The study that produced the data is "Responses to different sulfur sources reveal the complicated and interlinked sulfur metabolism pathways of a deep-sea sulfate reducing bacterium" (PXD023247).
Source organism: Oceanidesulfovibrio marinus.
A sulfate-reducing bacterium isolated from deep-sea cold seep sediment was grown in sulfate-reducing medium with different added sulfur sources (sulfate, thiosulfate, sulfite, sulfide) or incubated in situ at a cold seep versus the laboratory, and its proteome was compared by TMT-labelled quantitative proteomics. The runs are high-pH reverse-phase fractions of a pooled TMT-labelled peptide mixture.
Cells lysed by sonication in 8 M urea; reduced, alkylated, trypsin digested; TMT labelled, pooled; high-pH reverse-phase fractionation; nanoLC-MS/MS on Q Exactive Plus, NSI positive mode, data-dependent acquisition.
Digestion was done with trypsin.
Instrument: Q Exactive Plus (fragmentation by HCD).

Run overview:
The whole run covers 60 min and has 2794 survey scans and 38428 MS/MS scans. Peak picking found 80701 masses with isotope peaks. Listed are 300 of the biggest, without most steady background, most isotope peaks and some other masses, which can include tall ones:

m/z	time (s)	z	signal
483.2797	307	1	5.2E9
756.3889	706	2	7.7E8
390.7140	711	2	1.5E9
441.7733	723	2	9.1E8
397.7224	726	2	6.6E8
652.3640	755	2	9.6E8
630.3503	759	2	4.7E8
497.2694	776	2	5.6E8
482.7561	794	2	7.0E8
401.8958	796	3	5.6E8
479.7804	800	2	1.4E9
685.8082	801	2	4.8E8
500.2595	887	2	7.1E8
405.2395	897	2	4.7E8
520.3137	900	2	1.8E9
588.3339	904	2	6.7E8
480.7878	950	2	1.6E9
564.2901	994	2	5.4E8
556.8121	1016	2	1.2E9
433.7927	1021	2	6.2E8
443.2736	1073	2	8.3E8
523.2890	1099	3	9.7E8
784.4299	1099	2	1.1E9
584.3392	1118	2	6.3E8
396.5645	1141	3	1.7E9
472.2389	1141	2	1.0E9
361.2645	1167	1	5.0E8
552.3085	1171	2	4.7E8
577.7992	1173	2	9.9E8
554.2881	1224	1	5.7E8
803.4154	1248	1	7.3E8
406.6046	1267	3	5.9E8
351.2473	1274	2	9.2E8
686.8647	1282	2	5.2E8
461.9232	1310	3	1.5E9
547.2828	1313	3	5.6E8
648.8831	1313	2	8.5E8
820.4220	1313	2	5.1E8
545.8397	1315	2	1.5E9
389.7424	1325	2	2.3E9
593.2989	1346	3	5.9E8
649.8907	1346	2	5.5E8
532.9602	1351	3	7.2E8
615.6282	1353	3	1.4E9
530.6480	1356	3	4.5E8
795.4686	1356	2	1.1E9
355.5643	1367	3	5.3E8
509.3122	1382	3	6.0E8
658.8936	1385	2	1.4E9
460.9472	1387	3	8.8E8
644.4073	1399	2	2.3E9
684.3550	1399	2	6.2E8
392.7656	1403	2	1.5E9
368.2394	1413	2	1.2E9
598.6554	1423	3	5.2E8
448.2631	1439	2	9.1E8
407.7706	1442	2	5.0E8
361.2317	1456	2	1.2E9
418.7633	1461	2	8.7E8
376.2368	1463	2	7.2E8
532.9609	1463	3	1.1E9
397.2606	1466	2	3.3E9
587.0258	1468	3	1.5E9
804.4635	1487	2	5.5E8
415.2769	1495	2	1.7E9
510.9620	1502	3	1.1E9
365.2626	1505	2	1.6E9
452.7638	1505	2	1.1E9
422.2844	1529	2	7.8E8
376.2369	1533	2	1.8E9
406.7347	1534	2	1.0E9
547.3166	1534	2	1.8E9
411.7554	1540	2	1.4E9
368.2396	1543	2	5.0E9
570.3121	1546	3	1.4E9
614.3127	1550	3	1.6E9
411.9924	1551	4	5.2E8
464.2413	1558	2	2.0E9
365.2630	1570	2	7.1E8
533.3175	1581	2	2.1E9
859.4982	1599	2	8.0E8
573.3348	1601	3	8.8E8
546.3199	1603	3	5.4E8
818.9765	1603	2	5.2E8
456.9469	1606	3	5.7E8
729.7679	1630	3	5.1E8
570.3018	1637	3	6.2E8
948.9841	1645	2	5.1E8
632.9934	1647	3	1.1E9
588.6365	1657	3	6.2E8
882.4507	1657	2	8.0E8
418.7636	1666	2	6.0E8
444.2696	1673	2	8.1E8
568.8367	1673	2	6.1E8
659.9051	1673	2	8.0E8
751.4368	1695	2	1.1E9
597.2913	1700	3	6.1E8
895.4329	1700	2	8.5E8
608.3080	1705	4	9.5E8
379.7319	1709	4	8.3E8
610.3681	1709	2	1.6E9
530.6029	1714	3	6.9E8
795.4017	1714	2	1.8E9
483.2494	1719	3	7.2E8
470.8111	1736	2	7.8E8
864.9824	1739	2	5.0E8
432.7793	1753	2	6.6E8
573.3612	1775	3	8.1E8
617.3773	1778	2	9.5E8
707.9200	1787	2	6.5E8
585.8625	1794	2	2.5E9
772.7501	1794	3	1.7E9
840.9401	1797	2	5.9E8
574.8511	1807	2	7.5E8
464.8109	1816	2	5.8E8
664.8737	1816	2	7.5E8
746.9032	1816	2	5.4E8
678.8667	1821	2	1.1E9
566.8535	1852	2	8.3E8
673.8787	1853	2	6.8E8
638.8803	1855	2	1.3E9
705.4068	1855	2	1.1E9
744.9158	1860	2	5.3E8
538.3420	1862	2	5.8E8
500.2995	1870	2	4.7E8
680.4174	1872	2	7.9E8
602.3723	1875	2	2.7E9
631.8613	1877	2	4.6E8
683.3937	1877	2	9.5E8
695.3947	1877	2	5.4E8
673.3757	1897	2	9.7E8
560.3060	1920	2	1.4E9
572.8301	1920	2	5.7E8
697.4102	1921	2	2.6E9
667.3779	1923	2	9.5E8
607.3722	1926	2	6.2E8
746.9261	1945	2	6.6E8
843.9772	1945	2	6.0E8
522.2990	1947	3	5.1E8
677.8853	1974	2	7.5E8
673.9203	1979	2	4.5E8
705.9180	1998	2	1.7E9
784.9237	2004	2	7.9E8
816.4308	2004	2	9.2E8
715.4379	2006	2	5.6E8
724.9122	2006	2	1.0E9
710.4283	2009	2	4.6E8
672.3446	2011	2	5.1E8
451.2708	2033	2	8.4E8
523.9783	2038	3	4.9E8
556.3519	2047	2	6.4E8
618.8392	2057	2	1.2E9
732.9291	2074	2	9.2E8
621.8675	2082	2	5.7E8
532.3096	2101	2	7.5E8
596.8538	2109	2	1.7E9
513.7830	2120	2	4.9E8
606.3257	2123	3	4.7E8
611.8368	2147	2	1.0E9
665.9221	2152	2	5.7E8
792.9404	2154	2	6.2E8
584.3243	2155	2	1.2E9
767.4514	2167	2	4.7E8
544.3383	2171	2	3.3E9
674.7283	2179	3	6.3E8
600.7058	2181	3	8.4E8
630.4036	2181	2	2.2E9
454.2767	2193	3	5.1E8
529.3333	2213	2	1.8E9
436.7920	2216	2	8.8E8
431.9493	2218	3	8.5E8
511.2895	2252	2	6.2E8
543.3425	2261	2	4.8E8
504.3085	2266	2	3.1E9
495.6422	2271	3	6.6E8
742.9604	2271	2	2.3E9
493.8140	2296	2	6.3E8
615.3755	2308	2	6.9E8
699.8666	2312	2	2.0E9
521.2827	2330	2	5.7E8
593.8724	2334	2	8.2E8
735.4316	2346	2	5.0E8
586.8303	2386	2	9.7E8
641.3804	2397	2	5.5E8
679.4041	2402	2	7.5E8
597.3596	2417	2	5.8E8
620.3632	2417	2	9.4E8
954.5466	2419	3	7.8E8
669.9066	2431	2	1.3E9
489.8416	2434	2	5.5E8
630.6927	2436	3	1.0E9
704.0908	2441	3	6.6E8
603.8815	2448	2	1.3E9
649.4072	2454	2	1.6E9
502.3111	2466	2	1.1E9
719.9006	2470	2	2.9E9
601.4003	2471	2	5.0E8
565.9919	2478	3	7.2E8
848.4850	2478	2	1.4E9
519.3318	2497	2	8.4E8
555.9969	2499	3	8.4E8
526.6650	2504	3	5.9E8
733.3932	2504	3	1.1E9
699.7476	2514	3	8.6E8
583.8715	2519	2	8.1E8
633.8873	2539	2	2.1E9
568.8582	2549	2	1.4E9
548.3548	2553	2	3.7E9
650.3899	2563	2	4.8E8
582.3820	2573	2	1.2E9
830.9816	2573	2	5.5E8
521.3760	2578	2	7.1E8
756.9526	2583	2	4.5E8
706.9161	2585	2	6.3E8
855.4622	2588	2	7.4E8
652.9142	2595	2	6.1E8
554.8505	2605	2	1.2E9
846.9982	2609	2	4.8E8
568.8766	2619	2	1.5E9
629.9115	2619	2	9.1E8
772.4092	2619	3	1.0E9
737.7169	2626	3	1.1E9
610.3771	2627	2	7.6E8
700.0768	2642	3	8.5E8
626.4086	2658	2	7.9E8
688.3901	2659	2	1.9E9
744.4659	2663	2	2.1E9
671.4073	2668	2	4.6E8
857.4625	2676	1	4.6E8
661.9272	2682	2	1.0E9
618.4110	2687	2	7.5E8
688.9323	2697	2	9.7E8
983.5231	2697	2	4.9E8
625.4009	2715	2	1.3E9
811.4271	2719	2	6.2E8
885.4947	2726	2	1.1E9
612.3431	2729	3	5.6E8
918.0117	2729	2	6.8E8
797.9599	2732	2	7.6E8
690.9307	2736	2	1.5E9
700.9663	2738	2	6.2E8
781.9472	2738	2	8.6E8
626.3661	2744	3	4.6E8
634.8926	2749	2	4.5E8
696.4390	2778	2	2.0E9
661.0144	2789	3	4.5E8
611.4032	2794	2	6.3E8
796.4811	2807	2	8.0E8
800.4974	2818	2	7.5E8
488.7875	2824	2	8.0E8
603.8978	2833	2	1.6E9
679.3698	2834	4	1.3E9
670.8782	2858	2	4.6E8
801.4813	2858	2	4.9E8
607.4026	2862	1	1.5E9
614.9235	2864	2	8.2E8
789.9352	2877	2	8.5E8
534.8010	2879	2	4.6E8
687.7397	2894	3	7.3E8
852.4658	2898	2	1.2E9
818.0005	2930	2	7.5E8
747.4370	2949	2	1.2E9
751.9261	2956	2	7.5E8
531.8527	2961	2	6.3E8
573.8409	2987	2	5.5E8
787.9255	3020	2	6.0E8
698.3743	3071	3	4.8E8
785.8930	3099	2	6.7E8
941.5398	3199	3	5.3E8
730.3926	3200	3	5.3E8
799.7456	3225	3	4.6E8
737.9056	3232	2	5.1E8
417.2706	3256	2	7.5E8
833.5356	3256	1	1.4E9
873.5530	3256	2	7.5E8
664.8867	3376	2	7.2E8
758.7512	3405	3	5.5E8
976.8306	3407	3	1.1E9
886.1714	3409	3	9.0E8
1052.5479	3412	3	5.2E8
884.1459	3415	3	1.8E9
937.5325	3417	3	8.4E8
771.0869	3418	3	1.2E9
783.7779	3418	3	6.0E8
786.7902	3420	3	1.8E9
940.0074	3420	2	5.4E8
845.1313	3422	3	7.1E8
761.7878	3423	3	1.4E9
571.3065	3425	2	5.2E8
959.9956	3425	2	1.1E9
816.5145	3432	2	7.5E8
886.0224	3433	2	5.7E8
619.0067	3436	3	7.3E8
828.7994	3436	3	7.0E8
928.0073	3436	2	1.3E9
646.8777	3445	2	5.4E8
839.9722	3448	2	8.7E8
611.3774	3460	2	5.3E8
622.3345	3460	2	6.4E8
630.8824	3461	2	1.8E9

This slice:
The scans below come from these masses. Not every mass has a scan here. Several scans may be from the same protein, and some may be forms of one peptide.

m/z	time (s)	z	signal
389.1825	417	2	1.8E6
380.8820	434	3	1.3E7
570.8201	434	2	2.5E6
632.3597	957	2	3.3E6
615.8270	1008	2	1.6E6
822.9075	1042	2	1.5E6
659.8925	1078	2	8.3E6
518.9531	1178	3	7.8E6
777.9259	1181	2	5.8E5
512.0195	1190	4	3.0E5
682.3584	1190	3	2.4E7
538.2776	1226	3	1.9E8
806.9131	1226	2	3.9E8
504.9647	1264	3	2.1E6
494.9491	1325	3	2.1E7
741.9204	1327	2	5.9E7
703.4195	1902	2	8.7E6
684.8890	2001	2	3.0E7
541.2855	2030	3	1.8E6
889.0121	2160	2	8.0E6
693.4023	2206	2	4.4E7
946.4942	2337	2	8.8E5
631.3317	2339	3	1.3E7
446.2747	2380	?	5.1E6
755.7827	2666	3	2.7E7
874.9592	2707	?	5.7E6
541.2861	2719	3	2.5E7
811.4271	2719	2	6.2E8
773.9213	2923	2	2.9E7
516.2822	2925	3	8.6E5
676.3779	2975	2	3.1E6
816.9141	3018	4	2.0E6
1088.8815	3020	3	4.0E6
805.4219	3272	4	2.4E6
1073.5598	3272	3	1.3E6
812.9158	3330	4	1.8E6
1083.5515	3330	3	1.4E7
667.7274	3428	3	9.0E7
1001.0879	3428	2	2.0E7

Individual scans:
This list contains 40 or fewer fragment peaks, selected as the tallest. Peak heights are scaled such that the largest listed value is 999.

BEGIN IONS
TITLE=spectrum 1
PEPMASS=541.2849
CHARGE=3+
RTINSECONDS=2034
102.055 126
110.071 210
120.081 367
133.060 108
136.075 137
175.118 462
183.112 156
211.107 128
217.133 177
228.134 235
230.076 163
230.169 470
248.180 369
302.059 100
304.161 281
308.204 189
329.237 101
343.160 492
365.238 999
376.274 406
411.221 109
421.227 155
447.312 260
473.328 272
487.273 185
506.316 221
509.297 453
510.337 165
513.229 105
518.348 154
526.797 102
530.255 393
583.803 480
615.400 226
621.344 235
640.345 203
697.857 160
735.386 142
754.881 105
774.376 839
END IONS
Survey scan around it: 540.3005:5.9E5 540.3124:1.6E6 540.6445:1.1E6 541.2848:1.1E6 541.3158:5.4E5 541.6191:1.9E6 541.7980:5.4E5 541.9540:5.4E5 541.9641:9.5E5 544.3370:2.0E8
Best match: [+229.1629]-LNDLYPFPEER
Chance of being right: 90%
Annotation:
immonium E	102.06
immonium F	120.08
immonium Y	136.08
y1	175.12
tag ion	230.17
y2	304.16
int. NDL	343.16
y4-NH3	513.23
y4	530.26
y6	774.38

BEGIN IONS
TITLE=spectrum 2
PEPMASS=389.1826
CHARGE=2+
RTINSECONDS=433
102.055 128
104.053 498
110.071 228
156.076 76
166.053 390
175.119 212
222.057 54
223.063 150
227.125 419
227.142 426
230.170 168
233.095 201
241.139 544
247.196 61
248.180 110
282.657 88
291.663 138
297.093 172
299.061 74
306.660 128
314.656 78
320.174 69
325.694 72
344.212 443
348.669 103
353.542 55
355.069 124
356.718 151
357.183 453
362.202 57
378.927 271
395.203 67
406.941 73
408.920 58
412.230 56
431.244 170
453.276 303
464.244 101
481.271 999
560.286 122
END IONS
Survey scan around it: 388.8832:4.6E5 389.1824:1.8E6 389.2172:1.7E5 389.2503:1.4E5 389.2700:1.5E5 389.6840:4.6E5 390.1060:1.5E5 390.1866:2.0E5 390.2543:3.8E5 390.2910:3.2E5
Best match: unassigned

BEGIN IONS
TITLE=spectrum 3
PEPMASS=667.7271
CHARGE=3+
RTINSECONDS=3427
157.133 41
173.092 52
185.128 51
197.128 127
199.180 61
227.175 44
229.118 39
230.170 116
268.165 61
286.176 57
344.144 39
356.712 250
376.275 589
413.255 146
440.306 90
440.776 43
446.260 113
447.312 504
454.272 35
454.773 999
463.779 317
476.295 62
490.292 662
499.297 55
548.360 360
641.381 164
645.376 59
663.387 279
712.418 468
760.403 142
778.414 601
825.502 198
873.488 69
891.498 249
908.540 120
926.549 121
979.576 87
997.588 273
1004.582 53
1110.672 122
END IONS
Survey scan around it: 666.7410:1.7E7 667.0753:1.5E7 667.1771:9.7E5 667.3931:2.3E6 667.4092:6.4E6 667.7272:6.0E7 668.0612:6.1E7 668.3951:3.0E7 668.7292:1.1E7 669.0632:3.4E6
Best match: [+229.1629]-PISNALTALLDDTAK[+229.1629]
Chance of being right: 99%
Annotation:
int. AL-CO	157.13
int. TA	173.09
int. AL	185.13
int. LL-CO	199.18
int. LL	227.18
int. LD	229.12
tag ion	230.17
int. ALT-H2O	268.17
int. ALT	286.18
int. LDD	344.14
y1	376.28
b2	440.31
y2	447.31
y3	548.36
b4	641.38
y10 2+	645.38
y4	663.39
b5	712.42
y5-H2O	760.40
y5	778.41
b6	825.50
y6-H2O	873.49
y6	891.50
b7-H2O	908.54
b7	926.55
b8-H2O	979.58
b8	997.59
y7	1004.58
b9	1110.67

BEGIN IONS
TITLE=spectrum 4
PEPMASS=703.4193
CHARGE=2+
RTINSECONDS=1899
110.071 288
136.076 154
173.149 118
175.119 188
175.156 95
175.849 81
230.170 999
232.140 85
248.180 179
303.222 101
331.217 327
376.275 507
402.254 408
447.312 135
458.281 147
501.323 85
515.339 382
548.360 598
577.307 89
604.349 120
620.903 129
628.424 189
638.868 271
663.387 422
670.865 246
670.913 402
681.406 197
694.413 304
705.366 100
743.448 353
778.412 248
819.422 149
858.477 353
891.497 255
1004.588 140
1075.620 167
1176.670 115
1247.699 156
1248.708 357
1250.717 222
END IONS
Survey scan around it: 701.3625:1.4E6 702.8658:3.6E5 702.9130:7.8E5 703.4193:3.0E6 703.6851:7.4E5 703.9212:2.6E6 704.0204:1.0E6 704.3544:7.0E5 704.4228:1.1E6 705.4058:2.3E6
Against scan 3, this peptide measures about 595.34 Da lighter. The peaks in common include that scan's y1, y2, y3, y4, y5, y6 and y7. Moved by the same mass: scan 3's b7 to 331.22 (b1 here), b8 to 402.25 (b2 here), b9 to 515.34 (b3 here).
Best match: [+229.1629]-TALLDDTAK[+229.1629]
Chance of being right: 99%
Annotation:
tag ion	230.17
a1	303.22
b1	331.22
y1	376.28
b2	402.25
y2	447.31
b3	515.34
y3	548.36
b4	628.42
y4	663.39
prec-H2O 2+	694.41
b5	743.45
y5	778.41
b6	858.48
y6	891.50
y7	1004.59
y8	1075.62

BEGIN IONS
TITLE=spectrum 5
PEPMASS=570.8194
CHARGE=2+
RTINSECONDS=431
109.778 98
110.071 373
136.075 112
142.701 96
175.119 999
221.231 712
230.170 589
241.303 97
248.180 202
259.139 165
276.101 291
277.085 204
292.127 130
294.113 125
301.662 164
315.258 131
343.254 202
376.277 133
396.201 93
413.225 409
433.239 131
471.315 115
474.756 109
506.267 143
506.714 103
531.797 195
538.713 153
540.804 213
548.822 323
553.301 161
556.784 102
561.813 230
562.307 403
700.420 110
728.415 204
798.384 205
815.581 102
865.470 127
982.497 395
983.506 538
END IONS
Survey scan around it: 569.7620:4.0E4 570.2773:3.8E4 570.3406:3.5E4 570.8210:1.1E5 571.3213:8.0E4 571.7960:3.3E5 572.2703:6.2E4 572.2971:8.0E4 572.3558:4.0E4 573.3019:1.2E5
Best match: [+229.1629]-LQQEHTR
Chance of being right: 95%
Annotation:
immonium H	110.07
y1	175.12
tag ion	230.17
y2-NH3	259.14
a1	315.26
b1	343.25
y3-NH3	396.20
y3	413.23
b5 2+	433.24
b2	471.32
b6-H2O 2+	474.76
prec-H2O 2+	561.81
prec-NH3 2+	562.31
a4	700.42
b4	728.42
y6	798.38
b5	865.47

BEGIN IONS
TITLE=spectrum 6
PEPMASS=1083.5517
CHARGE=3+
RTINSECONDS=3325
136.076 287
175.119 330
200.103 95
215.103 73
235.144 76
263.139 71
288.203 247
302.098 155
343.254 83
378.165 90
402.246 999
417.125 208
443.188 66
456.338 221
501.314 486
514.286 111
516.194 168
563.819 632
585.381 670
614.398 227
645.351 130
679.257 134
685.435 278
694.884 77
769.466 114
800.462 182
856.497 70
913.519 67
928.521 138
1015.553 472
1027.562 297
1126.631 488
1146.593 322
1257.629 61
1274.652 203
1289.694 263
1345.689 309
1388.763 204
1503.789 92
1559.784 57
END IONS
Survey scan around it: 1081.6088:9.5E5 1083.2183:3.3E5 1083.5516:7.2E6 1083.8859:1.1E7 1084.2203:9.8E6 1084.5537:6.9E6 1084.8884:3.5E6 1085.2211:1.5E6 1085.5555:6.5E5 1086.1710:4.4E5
Best match: [+229.1629]-LIEPSSGNVYVDGEDVAQMSQDALVNLR
Chance of being right: 99%
Annotation:
immonium Y	136.08
y1	175.12
int. AQ	200.10
int. VD	215.10
int. VY-CO	235.14
int. VY	263.14
y2	288.20
int. DGE	302.10
b1	343.25
int. YVD	378.17
y3	402.25
int. DGED	417.13
int. PSSGN	443.19
b2	456.34
y4	501.31
b3	585.38
y5	614.40
y6	685.44
b5	769.47
y7	800.46
b6	856.50
b7	913.52
y8	928.52
y9	1015.55
b8	1027.56
b9	1126.63
y10	1146.59
y11-NH3	1257.63
y11	1274.65
b10	1289.69
y12	1345.69
b11	1388.76
b12	1503.79
y14	1559.78

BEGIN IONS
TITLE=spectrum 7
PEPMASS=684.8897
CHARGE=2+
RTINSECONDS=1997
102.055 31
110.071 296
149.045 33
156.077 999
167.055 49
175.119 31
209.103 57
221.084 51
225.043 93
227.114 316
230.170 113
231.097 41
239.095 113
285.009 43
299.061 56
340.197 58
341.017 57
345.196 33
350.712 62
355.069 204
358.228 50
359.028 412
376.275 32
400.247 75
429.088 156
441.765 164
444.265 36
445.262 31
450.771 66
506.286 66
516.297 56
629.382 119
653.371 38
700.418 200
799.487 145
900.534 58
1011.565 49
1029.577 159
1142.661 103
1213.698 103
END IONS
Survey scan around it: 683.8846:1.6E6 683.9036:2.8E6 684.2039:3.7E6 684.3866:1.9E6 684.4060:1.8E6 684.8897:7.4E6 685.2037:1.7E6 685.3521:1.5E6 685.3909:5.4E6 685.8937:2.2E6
Best match: [+229.1629]-QSALAVTELAH
Chance of being right: 99%
Annotation:
immonium E	102.06
immonium H	110.07
y1	156.08
y2-H2O	209.10
y2	227.11
tag ion	230.17
int. TE	231.10
y3	340.20
b1	358.23
b2	445.26
b3	516.30
b4	629.38
b5	700.42
b6	799.49
b7	900.53
b8	1029.58
b9	1142.66
b10	1213.70

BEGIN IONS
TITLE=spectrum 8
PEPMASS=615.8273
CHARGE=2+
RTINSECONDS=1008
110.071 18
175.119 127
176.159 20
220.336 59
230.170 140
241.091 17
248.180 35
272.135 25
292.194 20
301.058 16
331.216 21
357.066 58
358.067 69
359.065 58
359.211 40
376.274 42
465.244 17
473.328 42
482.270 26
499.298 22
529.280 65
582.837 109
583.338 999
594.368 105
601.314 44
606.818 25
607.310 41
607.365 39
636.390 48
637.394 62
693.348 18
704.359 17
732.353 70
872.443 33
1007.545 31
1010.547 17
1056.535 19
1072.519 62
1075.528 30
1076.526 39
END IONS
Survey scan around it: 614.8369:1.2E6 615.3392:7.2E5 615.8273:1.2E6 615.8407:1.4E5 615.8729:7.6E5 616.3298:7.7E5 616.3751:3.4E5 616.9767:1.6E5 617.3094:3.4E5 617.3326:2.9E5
Best match: [+229.1629]-EGGQMPLNR
Chance of being right: 98%
Annotation:
y1	175.12
tag ion	230.17
y2-NH3	272.14
a1	331.22
b1	359.21
y4-NH3	482.27
y4	499.30
b4	601.31
prec-H2O 2+	606.82
prec-NH3 2+	607.31
a5	704.36
b5	732.35
y8	872.44
b8	1056.54

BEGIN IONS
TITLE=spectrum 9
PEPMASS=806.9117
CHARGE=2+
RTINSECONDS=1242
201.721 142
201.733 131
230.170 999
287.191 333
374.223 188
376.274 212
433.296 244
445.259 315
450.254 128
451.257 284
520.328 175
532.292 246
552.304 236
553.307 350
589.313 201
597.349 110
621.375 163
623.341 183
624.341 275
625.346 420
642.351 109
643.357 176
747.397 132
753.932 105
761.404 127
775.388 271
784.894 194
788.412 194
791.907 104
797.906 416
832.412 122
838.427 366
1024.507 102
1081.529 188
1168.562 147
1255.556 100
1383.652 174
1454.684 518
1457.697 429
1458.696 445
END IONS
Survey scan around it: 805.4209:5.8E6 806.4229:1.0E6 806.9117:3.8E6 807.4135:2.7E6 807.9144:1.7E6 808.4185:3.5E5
Best match: [+229.1629]-GSASGWGC[+57.0215]TSGK[+229.1629]
Chance of being right: 99%
Annotation:
tag ion	230.17
b1	287.19
b2	374.22
y1	376.27
y2	433.30
b3	445.26
y3	520.33
b4	532.29
b5	589.31
y4	621.38
a6	747.40
b6	775.39
prec-H2O 2+	797.91
b7	832.41
y6	838.43
y7	1024.51
y8	1081.53
y9	1168.56

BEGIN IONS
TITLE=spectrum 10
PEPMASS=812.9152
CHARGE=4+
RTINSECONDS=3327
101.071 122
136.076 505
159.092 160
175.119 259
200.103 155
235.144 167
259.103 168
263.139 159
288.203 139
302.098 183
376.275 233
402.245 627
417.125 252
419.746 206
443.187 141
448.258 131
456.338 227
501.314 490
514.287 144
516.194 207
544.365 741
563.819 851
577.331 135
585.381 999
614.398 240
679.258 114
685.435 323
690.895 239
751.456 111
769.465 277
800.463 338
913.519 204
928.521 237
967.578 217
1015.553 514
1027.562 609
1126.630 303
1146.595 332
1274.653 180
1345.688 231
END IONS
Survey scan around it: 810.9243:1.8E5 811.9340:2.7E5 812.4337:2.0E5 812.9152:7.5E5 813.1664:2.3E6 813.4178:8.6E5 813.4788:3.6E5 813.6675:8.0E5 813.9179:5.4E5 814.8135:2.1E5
The same neutral mass as scan 6, in a different charge state and at about the same time. The peaks in common include that scan's y5, y6, y7, y8, y9, y10, y11 and y12.
Best match: [+229.1629]-LIEPSSGNVYVDGEDVAQMSQDALVNLR
Chance of being right: 99%
Annotation:
immonium Q	101.07
immonium Y	136.08
y1	175.12
int. AQ	200.10
int. VY-CO	235.14
int. SGN	259.10
int. VY	263.14
y2	288.20
int. DGE	302.10
y3	402.25
int. DGED	417.13
int. PSSGN	443.19
b2	456.34
y4	501.31
b3	585.38
y5	614.40
y6	685.44
b5-H2O	751.46
b5	769.47
y7	800.46
b7	913.52
y8	928.52
y9	1015.55
b8	1027.56
b9	1126.63
y10	1146.60
y11	1274.65
y12	1345.69

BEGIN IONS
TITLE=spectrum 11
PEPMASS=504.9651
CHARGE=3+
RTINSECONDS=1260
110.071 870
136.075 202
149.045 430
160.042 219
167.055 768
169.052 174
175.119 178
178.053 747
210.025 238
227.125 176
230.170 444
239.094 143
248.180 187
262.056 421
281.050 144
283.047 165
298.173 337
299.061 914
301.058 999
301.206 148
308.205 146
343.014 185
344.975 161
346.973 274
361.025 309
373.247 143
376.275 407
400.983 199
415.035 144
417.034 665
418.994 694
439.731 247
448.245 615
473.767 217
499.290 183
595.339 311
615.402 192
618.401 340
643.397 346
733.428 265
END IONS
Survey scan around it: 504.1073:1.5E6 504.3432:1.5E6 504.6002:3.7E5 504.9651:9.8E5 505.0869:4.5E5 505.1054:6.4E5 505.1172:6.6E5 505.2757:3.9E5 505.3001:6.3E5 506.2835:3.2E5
Best match: unknown

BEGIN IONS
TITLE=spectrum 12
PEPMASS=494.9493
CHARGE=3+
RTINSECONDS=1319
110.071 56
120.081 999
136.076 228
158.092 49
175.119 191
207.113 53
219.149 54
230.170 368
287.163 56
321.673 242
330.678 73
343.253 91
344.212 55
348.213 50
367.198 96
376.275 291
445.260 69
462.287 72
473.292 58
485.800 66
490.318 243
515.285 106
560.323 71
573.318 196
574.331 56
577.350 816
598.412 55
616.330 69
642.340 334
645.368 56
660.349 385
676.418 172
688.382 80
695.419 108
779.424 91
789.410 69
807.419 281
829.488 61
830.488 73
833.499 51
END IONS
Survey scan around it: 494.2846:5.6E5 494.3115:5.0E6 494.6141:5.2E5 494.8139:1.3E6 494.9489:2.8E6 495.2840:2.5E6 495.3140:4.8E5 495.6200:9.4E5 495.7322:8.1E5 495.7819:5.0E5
Best match: [+229.1629]-NTQSFVSNK[+229.1629]
Chance of being right: 99%
Annotation:
immonium F	120.08
tag ion	230.17
b1	344.21
y1	376.28
b2	445.26
y2-NH3	473.29
y2	490.32
y3-NH3	560.32
b3	573.32
y3	577.35
b4-H2O	642.34
b4	660.35
y4	676.42
a5	779.42
b5-H2O	789.41
b5	807.42

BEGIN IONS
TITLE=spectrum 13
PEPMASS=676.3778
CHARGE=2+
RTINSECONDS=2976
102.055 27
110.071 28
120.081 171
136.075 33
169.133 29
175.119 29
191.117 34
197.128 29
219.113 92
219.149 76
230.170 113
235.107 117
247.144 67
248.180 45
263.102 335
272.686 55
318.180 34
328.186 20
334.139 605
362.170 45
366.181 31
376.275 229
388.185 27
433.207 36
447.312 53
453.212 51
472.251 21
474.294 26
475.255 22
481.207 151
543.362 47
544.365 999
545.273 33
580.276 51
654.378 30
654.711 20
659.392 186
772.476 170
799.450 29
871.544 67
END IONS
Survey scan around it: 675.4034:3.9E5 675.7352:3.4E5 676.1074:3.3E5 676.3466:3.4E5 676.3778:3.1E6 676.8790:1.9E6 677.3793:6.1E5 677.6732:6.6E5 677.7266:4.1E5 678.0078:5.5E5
Best match: DFAFVLDPAK[+229.1629]
Chance of being right: 99%
Annotation:
immonium F	120.08
int. FA-CO	191.12
int. FA	219.11
int. FV-CO	219.15
tag ion	230.17
a2	235.11
int. FV	247.14
b2	263.10
int. AFV	318.18
int. VLD	328.19
b3	334.14
int. FAF	366.18
y1	376.28
y2	447.31
a4	453.21
int. FVLD	475.26
b4	481.21
y3	544.37
b5	580.28
y4	659.39
y5	772.48
y6	871.54

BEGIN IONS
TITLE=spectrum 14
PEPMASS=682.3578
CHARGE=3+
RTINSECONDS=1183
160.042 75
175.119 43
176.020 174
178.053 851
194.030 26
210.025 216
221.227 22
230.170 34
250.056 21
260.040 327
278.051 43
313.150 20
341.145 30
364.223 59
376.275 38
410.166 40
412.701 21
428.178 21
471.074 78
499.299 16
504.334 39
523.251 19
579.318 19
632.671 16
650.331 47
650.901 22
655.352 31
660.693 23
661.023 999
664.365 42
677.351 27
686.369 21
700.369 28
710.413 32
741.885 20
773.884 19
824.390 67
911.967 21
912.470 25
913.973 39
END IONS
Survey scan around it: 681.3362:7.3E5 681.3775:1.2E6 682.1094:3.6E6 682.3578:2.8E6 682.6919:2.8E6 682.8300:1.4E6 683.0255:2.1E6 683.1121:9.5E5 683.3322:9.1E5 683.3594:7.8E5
Best match: [+229.1629]-AGGGVRPGFEGGQM[+15.9949]PLNR
Chance of being right: 90%
Annotation:
y1	175.12
tag ion	230.17
b6 2+	364.22
y4	499.30
b10 2+	579.32
prec-CH4SO 3+	661.02
b13 2+	700.37
b6-NH3	710.41
b14 2+	773.88

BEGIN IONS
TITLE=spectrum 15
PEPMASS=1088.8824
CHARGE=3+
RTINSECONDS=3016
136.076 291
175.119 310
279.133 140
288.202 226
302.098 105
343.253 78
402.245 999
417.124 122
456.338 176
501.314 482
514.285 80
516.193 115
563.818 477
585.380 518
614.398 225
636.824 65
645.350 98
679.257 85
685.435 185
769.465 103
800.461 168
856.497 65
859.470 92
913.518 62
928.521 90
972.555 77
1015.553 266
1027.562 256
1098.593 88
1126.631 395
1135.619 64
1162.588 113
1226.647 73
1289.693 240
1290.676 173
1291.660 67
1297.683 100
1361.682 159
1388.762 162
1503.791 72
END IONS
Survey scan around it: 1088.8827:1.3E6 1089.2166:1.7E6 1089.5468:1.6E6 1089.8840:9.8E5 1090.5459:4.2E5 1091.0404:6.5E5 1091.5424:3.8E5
Relative to scan 6, the neutral mass is about 15.99 Da heavier. Shared peaks include scan 6's y2, y3, y4, y5, y6, y7, y8 and y9. Shifted by that mass: that scan's y10 to 1162.59, y12 to 1361.68.
Best match: [+229.1629]-LIEPSSGNVYVDGEDVAQM[+15.9949]SQDALVNLR
Chance of being right: 99%
Annotation:
immonium Y	136.08
y1	175.12
y2	288.20
int. DGE	302.10
b1	343.25
y3	402.25
int. DGED	417.12
b2	456.34
y4	501.31
b3	585.38
y5	614.40
y11-H2O 2+	636.82
y6	685.44
b5	769.47
y7	800.46
b6	856.50
b7	913.52
y8	928.52
y9	1015.55
b8	1027.56
y10-CH4SO	1098.59
b9	1126.63
y10	1162.59
y11-CH4SO	1226.65
b10	1289.69
y12-CH4SO	1297.68
y12	1361.68
b11	1388.76
b12	1503.79

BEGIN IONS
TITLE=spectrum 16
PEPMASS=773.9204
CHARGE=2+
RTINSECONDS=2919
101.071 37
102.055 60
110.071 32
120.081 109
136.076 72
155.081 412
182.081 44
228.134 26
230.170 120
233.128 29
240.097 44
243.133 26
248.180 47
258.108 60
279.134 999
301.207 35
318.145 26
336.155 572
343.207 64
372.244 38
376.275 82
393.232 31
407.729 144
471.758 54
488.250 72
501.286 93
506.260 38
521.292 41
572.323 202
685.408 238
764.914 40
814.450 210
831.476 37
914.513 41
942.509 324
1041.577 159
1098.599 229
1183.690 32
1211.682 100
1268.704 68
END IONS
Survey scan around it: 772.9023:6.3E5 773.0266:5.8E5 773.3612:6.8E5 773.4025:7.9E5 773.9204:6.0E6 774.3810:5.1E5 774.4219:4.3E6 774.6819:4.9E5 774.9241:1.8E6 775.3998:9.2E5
Best match: [+229.1629]-AAEALEQVGLGPY
Chance of being right: 99%
Annotation:
immonium Q	101.07
immonium E	102.06
immonium Y	136.08
int. GP	155.08
y1	182.08
int. QV	228.13
tag ion	230.17
int. EQ-H2O	240.10
int. LE	243.13
int. EQ	258.11
y2	279.13
b1	301.21
y3-H2O	318.15
y3	336.16
b2	372.24
b3	501.29
y5	506.26
b4	572.32
b5	685.41
prec-H2O 2+	764.91
b6	814.45
a7	914.51
b7	942.51
b8	1041.58
b9	1098.60
a10	1183.69
b10	1211.68
b11	1268.70

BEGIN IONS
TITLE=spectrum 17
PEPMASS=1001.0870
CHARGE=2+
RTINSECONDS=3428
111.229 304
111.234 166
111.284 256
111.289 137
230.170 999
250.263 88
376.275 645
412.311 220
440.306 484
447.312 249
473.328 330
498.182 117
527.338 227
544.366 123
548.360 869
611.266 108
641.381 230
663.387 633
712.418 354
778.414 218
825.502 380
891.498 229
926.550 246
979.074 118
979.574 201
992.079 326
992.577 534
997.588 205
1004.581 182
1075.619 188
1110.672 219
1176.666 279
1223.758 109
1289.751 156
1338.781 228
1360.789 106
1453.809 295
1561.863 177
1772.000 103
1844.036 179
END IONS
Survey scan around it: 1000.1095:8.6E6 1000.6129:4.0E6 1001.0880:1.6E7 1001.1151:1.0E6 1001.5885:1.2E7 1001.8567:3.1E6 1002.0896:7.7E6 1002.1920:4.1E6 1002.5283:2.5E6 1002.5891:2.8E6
The same neutral mass as scan 3, at another charge and at about the same time. The peaks in common include that scan's b9, y1, y2, y3, y4, y5, y6 and y7.
Best match: [+229.1629]-PISNALTALLDDTAK[+229.1629]
Chance of being right: 99%
Annotation:
tag ion	230.17
y1	376.28
a2	412.31
b2	440.31
y2	447.31
b3	527.34
y3	548.36
b4	641.38
y4	663.39
b5	712.42
y5	778.41
b6	825.50
y6	891.50
b7	926.55
b8-H2O	979.57
prec-H2O 2+	992.08
prec-NH3 2+	992.58
b8	997.59
y7	1004.58
y8	1075.62
b9	1110.67
y9	1176.67
b10	1223.76
y10	1289.75
b11	1338.78
y11	1360.79
b12	1453.81
y13	1561.86

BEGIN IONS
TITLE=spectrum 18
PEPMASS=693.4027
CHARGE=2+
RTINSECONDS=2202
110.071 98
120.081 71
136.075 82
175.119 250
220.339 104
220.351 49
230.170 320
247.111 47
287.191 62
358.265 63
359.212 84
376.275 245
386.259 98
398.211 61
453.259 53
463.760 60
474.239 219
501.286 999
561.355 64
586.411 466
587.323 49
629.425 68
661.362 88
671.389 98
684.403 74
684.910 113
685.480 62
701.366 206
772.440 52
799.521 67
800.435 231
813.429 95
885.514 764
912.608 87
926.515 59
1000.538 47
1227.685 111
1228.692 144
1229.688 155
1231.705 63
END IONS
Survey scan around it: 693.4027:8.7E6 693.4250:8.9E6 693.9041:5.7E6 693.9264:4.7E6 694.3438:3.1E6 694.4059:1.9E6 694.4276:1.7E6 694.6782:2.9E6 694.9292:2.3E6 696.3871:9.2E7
Best match: [+229.1629]-GVDPTNILTAR
Chance of being right: 99%
Annotation:
y1	175.12
tag ion	230.17
b1	287.19
a2	358.27
b2	386.26
b3	501.29
b6	813.43
y8	885.51
b7	926.52
y9	1000.54
Probably mixed in: [+229.1629]-EDLNVPLK[+229.1629] [z=2] - y1 376.28, b2 474.24, y3 586.41, b3 587.32, y4 685.48, b4 701.37, y5 799.52, b5 800.44, y6 912.61

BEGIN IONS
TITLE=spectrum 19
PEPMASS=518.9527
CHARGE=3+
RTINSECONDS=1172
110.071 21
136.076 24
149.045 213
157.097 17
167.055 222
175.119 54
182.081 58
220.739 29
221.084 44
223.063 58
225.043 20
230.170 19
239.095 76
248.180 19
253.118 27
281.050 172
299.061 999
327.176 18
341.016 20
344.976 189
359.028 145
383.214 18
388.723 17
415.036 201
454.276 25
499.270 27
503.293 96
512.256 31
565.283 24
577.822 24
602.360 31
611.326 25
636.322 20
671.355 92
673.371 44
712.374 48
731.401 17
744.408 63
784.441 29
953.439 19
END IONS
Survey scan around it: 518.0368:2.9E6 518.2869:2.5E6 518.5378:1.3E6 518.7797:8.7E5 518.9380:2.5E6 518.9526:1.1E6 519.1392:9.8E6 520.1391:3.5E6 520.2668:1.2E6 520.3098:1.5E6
Best match: [+229.1629]-GEVSAAVTVEAHR
Chance of being right: 90%
Annotation:
immonium H	110.07
y1	175.12
tag ion	230.17
y3	383.21
y4	512.26
y5	611.33
b5	673.37
y6	712.37
b6	744.41
Probably mixed in: [+229.1629]-TM[+15.9949]SATSEVGSAIR [z=3] - y5 503.29, b3 565.28, y6 602.36, b4 636.32, y7 731.40, b7 953.44

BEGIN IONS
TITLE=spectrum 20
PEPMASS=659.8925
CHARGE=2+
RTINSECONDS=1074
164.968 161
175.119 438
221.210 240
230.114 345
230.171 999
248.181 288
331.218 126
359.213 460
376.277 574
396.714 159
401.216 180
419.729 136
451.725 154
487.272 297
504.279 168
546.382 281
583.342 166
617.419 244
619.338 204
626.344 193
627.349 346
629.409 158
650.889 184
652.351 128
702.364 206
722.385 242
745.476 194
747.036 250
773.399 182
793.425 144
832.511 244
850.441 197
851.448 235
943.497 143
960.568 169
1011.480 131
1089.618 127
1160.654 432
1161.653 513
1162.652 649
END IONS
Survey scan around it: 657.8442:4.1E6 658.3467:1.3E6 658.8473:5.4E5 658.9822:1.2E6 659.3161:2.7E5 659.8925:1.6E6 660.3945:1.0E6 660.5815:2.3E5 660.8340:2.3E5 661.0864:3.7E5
Best match: [+229.1629]-EQSGAAGLK[+229.1629]
Chance of being right: 99%
Annotation:
tag ion	230.17
a1	331.22
b1	359.21
y1	376.28
b2	487.27
y3	546.38
y4	617.42
prec-H2O 2+	650.89
b5	702.36
y6	745.48
b6	773.40
y7	832.51
b8	943.50
y8	960.57

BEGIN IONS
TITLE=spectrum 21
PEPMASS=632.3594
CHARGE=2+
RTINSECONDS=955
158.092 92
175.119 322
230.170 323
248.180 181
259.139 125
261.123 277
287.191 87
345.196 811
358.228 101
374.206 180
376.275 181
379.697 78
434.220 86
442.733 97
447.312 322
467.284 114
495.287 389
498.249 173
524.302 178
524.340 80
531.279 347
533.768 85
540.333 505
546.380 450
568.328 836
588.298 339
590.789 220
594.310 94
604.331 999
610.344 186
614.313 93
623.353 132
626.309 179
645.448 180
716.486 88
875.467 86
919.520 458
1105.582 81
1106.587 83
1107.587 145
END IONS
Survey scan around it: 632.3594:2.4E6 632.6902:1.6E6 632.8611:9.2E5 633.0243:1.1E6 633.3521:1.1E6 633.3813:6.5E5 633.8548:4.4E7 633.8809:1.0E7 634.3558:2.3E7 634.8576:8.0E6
Best match: [+229.1629]-DTQTTVITR
Chance of being right: 90%
Annotation:
y1-NH3	158.09
y1	175.12
tag ion	230.17
y2-NH3	259.14
b1	345.20
prec-H2O 2+	623.35
b6	875.47
y8	919.52

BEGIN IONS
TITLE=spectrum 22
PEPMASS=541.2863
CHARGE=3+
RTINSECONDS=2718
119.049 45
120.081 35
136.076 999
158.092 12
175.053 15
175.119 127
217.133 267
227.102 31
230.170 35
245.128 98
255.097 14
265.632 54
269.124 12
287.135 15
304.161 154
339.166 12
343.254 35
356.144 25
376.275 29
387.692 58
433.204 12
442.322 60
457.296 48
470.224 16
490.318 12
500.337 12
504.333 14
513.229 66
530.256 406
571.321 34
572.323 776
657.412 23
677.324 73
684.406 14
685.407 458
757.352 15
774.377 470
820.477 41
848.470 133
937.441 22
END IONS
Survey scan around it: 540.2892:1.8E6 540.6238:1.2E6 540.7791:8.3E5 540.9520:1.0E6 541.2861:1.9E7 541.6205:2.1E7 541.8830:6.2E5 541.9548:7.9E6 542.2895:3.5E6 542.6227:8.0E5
Same precursor as scan 1, but 11 min later. Shared peaks include scan 1's y1, y2, y4 and y6.
Best match: [+229.1629]-LNDLYPFPEER
Chance of being right: 99%
Annotation:
immonium F	120.08
immonium Y	136.08
y1-NH3	158.09
y1	175.12
int. PF-CO	217.13
int. PE	227.10
tag ion	230.17
int. PF	245.13
y4 2+	265.63
y2-NH3	287.14
y2	304.16
y5 2+	339.17
b1	343.25
int. PEE	356.14
y6 2+	387.69
y3	433.20
b2	457.30
y4-NH3	513.23
y4	530.26
b3	572.32
a4	657.41
y5	677.32
b4	685.41
y6-NH3	757.35
y6	774.38
a5	820.48
b5	848.47
y7	937.44

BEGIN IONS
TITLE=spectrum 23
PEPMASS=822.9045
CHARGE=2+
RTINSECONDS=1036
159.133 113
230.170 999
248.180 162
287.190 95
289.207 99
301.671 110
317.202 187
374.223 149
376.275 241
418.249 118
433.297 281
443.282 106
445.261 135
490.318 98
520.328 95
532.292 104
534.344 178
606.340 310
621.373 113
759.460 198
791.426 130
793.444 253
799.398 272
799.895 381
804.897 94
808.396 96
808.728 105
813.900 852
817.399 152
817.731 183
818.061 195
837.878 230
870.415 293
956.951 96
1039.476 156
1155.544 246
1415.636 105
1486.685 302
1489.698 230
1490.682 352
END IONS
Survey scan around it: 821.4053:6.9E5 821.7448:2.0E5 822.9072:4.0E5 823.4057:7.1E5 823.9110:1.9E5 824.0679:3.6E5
Best match: [+229.1629]-GSASGW[+31.9898]GC[+57.0215]TSGK[+229.1629]
Chance of being right: 40%
Annotation:
tag ion	230.17
b1	287.19
b2	374.22
y1	376.28
y2	433.30
b3	445.26
y3	520.33
b4	532.29
y4	621.37
prec-H2O 2+	813.90
y7-NH3	1039.48

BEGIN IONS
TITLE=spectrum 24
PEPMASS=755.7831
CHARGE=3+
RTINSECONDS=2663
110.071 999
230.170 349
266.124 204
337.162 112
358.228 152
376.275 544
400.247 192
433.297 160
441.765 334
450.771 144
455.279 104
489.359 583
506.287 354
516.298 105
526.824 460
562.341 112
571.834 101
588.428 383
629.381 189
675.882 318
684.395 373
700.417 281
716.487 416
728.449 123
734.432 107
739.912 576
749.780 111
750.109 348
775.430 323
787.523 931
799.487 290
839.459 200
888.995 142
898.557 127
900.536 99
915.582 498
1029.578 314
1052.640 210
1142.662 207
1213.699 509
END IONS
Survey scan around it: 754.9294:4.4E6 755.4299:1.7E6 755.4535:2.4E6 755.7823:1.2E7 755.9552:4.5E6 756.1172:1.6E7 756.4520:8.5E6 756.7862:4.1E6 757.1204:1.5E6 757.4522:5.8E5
Against scan 7, the neutral mass is about 896.56 Da heavier. Recurring here: scan 7's b3, b4, b5, b6, b7, b8, b9 and b10. Shifted by that mass: scan 7's y1 to 1052.64 (y7 here).
Best match: [+229.1629]-QSALAVTELAHQAQVLK[+229.1629]
Chance of being right: 99%
Annotation:
immonium H	110.07
tag ion	230.17
int. HQ	266.12
int. AHQ	337.16
b1	358.23
y1	376.28
y2	489.36
b3	516.30
y7 2+	526.82
y8 2+	562.34
y3	588.43
b4	629.38
b11 2+	675.88
b5	700.42
y4	716.49
b12 2+	739.91
prec-H2O 3+	749.78
prec-NH3 3+	750.11
b13 2+	775.43
y5	787.52
b6	799.49
b14 2+	839.46
b15 2+	889.00
y6-NH3	898.56
b7	900.54
y6	915.58
b8	1029.58
y7	1052.64
b9	1142.66
b10	1213.70

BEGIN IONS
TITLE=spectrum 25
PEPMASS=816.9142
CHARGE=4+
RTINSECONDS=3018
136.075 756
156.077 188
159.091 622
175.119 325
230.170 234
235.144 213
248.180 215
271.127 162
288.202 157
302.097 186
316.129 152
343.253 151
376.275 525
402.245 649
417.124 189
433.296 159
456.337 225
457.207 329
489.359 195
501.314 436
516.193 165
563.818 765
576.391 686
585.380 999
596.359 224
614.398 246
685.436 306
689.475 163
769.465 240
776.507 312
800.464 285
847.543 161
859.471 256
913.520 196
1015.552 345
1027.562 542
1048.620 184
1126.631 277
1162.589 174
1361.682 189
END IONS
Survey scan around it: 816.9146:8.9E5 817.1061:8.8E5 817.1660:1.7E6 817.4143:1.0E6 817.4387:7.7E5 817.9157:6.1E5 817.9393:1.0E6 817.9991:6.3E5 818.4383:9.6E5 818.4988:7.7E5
Same neutral mass as scan 15, in a different charge state and at about the same time. Shared peaks include that scan's y3, y4, y5, y6, y7, y9, y10 and y12.
Best match: [+229.1629]-LIEPSSGNVYVDGEDVAQM[+15.9949]SQDALVNLR
Chance of being right: 99%
Annotation:
immonium Y	136.08
y1	175.12
tag ion	230.17
y2	288.20
int. DGE	302.10
b1	343.25
y3	402.25
int. DGED	417.12
b2	456.34
y4	501.31
b3	585.38
y5	614.40
y6	685.44
b5	769.47
y7	800.46
b7	913.52
y9	1015.55
b8	1027.56
b9	1126.63
y10	1162.59
y12	1361.68

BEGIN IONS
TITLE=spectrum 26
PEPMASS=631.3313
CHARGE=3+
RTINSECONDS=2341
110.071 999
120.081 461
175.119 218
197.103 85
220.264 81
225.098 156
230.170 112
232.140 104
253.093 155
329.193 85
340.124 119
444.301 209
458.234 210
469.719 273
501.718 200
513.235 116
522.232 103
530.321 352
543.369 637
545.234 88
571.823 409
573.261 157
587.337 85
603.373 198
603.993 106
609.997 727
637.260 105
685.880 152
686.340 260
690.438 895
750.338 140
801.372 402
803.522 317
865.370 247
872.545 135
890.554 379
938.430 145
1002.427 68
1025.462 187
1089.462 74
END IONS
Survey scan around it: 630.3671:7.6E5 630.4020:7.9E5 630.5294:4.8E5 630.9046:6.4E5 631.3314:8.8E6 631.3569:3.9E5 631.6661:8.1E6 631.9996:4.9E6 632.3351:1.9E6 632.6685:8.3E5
Best match: [+229.1629]-TIVFISHDLDEAM[+15.9949]R
Chance of being right: 99%
Annotation:
immonium H	110.07
immonium F	120.08
y1	175.12
int. SH-CO	197.10
int. SH	225.10
tag ion	230.17
int. HD	253.09
y3-CH4SO	329.19
int. SHD	340.12
b2	444.30
y4-CH4SO	458.23
y8-CH4SO 2+	469.72
y8 2+	501.72
y9-CH4SO 2+	513.24
y4	522.23
b3	543.37
y9 2+	545.23
b8 2+	571.82
y5-CH4SO	573.26
prec-CH4SO 3+	610.00
y5	637.26
b10 2+	685.88
b4	690.44
y6	750.34
y7-CH4SO	801.37
b5	803.52
y7	865.37
b6-H2O	872.55
b6	890.55
y8-CH4SO	938.43
y8	1002.43
y9-CH4SO	1025.46
y9	1089.46

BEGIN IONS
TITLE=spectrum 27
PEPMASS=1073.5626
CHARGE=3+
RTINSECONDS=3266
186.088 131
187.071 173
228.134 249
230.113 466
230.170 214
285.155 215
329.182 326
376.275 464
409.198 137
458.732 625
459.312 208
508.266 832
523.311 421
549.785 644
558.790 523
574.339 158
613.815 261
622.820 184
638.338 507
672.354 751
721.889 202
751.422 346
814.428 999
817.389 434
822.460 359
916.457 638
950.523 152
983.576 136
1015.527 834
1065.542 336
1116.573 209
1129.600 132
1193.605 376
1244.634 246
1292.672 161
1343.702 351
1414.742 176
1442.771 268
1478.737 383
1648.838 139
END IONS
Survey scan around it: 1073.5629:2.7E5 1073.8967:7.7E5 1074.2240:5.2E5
Best match: [+229.1629]-AQEGSDVVTQVVQGIGEVQDQALDM[+15.9949]K[+229.1629]
Chance of being right: 99%
Annotation:
int. QG	186.09
int. EG	187.07
int. QV	228.13
int. TQ	230.11
tag ion	230.17
int. VQG	285.16
int. VTQ	329.18
y1	376.28
y2-CH4SO	459.31
y2	523.31
y3-CH4SO	574.34
y3	638.34
y4	751.42
b6	817.39
y5	822.46
b7	916.46
y6	950.52
b8	1015.53
y7	1065.54
b9	1116.57
y8-CH4SO	1129.60
y8	1193.61
b10	1244.63
y9	1292.67
b11	1343.70
y11-CH4SO	1414.74
b12	1442.77
y11	1478.74
y13	1648.84

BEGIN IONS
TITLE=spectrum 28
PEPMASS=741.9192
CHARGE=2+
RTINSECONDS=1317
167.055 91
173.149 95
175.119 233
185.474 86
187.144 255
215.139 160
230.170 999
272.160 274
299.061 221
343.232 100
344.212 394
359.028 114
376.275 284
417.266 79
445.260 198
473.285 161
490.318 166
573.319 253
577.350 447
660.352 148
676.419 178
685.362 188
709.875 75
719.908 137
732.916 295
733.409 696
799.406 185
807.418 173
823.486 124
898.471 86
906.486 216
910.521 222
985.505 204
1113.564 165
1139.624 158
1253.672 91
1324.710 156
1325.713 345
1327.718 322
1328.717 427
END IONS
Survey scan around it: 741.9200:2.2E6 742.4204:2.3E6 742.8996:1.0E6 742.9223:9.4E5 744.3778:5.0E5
The same neutral mass as scan 12, at another charge and at about the same time. Recurring here: scan 12's b2, b3, b4, b5, y1, y2, y3 and y4.
Best match: [+229.1629]-NTQSFVSNK[+229.1629]
Chance of being right: 99%
Annotation:
tag ion	230.17
b1	344.21
y1	376.28
a2	417.27
b2	445.26
y2	490.32
b3	573.32
y3	577.35
b4	660.35
y4	676.42
prec-H2O 2+	732.92
prec-NH3 2+	733.41
b5	807.42
y5	823.49
b6	906.49
y6	910.52
y8	1139.62

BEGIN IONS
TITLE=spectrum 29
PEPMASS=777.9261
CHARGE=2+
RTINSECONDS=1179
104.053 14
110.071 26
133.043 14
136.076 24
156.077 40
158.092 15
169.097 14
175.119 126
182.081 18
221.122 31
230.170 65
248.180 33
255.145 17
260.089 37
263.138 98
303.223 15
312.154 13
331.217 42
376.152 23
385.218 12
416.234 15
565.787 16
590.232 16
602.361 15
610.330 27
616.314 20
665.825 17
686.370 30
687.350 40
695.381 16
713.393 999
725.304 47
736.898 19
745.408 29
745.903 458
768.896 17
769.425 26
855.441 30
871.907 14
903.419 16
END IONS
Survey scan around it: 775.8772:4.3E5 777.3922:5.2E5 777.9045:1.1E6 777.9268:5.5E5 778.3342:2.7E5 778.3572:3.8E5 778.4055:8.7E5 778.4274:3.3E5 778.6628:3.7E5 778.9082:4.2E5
Best match: [+229.1629]-GEVSAAVTVEAHR
Chance of being right: 60%
Annotation:
immonium H	110.07
y1-NH3	158.09
y1	175.12
tag ion	230.17
b2	416.23
prec-NH3 2+	769.43

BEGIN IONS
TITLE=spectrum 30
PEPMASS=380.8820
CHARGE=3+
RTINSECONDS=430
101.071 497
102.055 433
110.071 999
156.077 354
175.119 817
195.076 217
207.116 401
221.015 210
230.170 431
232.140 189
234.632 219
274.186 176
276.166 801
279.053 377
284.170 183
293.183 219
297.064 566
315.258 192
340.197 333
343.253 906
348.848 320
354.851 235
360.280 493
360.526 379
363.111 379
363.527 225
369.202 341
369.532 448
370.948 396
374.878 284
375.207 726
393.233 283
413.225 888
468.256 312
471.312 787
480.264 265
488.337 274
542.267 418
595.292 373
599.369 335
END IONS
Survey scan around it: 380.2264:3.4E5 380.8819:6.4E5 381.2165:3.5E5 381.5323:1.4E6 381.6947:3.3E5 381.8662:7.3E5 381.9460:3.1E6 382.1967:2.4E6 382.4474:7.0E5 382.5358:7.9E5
The same neutral mass as scan 5, in a different charge state and at about the same time. The peaks in common include that scan's b1, b2, y1 and y3.
Best match: [+229.1629]-LQQEHTR
Chance of being right: 99%
Annotation:
immonium Q	101.07
immonium E	102.06
immonium H	110.07
y1	175.12
y3 2+	207.12
tag ion	230.17
y2	276.17
a1	315.26
b1	343.25
prec-H2O 3+	374.88
prec-NH3 3+	375.21
y3	413.23
b2	471.31
y4	542.27
b3	599.37

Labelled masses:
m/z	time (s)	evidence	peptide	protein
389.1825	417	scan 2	unknown	-
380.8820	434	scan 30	[+229.1629]-LQQEHTR	proV
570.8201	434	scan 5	[+229.1629]-LQQEHTR	proV
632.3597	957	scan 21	[+229.1629]-DTQTTVITR	proV
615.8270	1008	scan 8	[+229.1629]-EGGQMPLNR	rplO
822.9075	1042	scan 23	[+229.1629]-GSASGW[+31.9898]GC[+57.0215]TSGK[+229.1629] (only a guess)	rplO, if the peptide is right
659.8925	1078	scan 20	[+229.1629]-EQSGAAGLK[+229.1629]	proV
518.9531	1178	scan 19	[+229.1629]-GEVSAAVTVEAHR	rplO
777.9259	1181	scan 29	[+229.1629]-GEVSAAVTVEAHR (uncertain)	rplO, if the peptide is right
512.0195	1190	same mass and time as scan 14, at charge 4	[+229.1629]-AGGGVRPGFEGGQM[+15.9949]PLNR	rplO
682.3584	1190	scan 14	[+229.1629]-AGGGVRPGFEGGQM[+15.9949]PLNR	rplO
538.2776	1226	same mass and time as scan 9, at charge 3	[+229.1629]-GSASGWGC[+57.0215]TSGK[+229.1629]	rplO
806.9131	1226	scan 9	[+229.1629]-GSASGWGC[+57.0215]TSGK[+229.1629]	rplO
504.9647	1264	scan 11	unknown	-
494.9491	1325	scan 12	[+229.1629]-NTQSFVSNK[+229.1629]	HAMP domain-containing protein (A0ABX6NIQ4)
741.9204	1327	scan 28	[+229.1629]-NTQSFVSNK[+229.1629]	HAMP domain-containing protein (A0ABX6NIQ4)
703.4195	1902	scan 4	[+229.1629]-TALLDDTAK[+229.1629]	Uncharacterized protein (A0A6P1ZE94)
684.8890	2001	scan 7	[+229.1629]-QSALAVTELAH	HAMP domain-containing protein (A0ABX6NIQ4)
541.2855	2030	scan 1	[+229.1629]-LNDLYPFPEER	rplO
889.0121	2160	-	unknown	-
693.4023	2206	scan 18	[+229.1629]-GVDPTNILTAR	proV
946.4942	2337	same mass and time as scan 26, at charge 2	[+229.1629]-TIVFISHDLDEAM[+15.9949]R	proV
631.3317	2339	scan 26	[+229.1629]-TIVFISHDLDEAM[+15.9949]R	proV
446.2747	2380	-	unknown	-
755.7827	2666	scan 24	[+229.1629]-QSALAVTELAHQAQVLK[+229.1629]	HAMP domain-containing protein (A0ABX6NIQ4)
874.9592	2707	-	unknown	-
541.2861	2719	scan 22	[+229.1629]-LNDLYPFPEER	rplO
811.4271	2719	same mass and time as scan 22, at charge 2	[+229.1629]-LNDLYPFPEER	rplO
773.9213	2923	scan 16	[+229.1629]-AAEALEQVGLGPY	proV
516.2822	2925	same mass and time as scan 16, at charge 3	[+229.1629]-AAEALEQVGLGPY	proV
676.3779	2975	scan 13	DFAFVLDPAK[+229.1629]	proV
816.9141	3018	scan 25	[+229.1629]-LIEPSSGNVYVDGEDVAQM[+15.9949]SQDALVNLR	proV
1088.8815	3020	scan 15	[+229.1629]-LIEPSSGNVYVDGEDVAQM[+15.9949]SQDALVNLR	proV
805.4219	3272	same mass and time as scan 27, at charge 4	[+229.1629]-AQEGSDVVTQVVQGIGEVQDQALDM[+15.9949]K[+229.1629]	HAMP domain-containing protein (A0ABX6NIQ4)
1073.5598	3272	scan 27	[+229.1629]-AQEGSDVVTQVVQGIGEVQDQALDM[+15.9949]K[+229.1629]	HAMP domain-containing protein (A0ABX6NIQ4)
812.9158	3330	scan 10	[+229.1629]-LIEPSSGNVYVDGEDVAQMSQDALVNLR	proV
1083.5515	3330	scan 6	[+229.1629]-LIEPSSGNVYVDGEDVAQMSQDALVNLR	proV
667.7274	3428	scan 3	[+229.1629]-PISNALTALLDDTAK[+229.1629]	Uncharacterized protein (A0A6P1ZE94)
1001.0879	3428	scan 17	[+229.1629]-PISNALTALLDDTAK[+229.1629]	Uncharacterized protein (A0A6P1ZE94)

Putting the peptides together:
- Scans 1, 8, 9, 14, 19 and 22: 5 peptides of Large ribosomal subunit protein uL15 (rplO, A0A6P1ZGD1). These scans cover residues 3-13, 22-33, 42-59 and 115-127 of its 161 residues. Scans 23 and 29 may belong here too.
- Scans 3, 4 and 17: 2 peptides of Uncharacterized protein (DQK91_13835, A0A6P1ZE94). These scans cover residues 2-16 of its 123 residues.
- Scans 5, 6, 10, 13, 15, 16, 18, 20, 21, 25, 26 and 30: 8 peptides of Glycine betaine/L-proline ABC transporter ATP-binding protein ProV (proV, A0ABX6NLA9). These scans cover residues 77-104, 145-157, 210-230, 267-277, 282-290, 308-317 and 335-343 of its 406 residues.
- Scans 7, 12, 24, 27 and 28: 4 peptides of HAMP domain-containing protein (E8L03_17095, A0ABX6NIQ4). These scans cover residues 35-43, 543-568 and 727-743 of its 758 residues.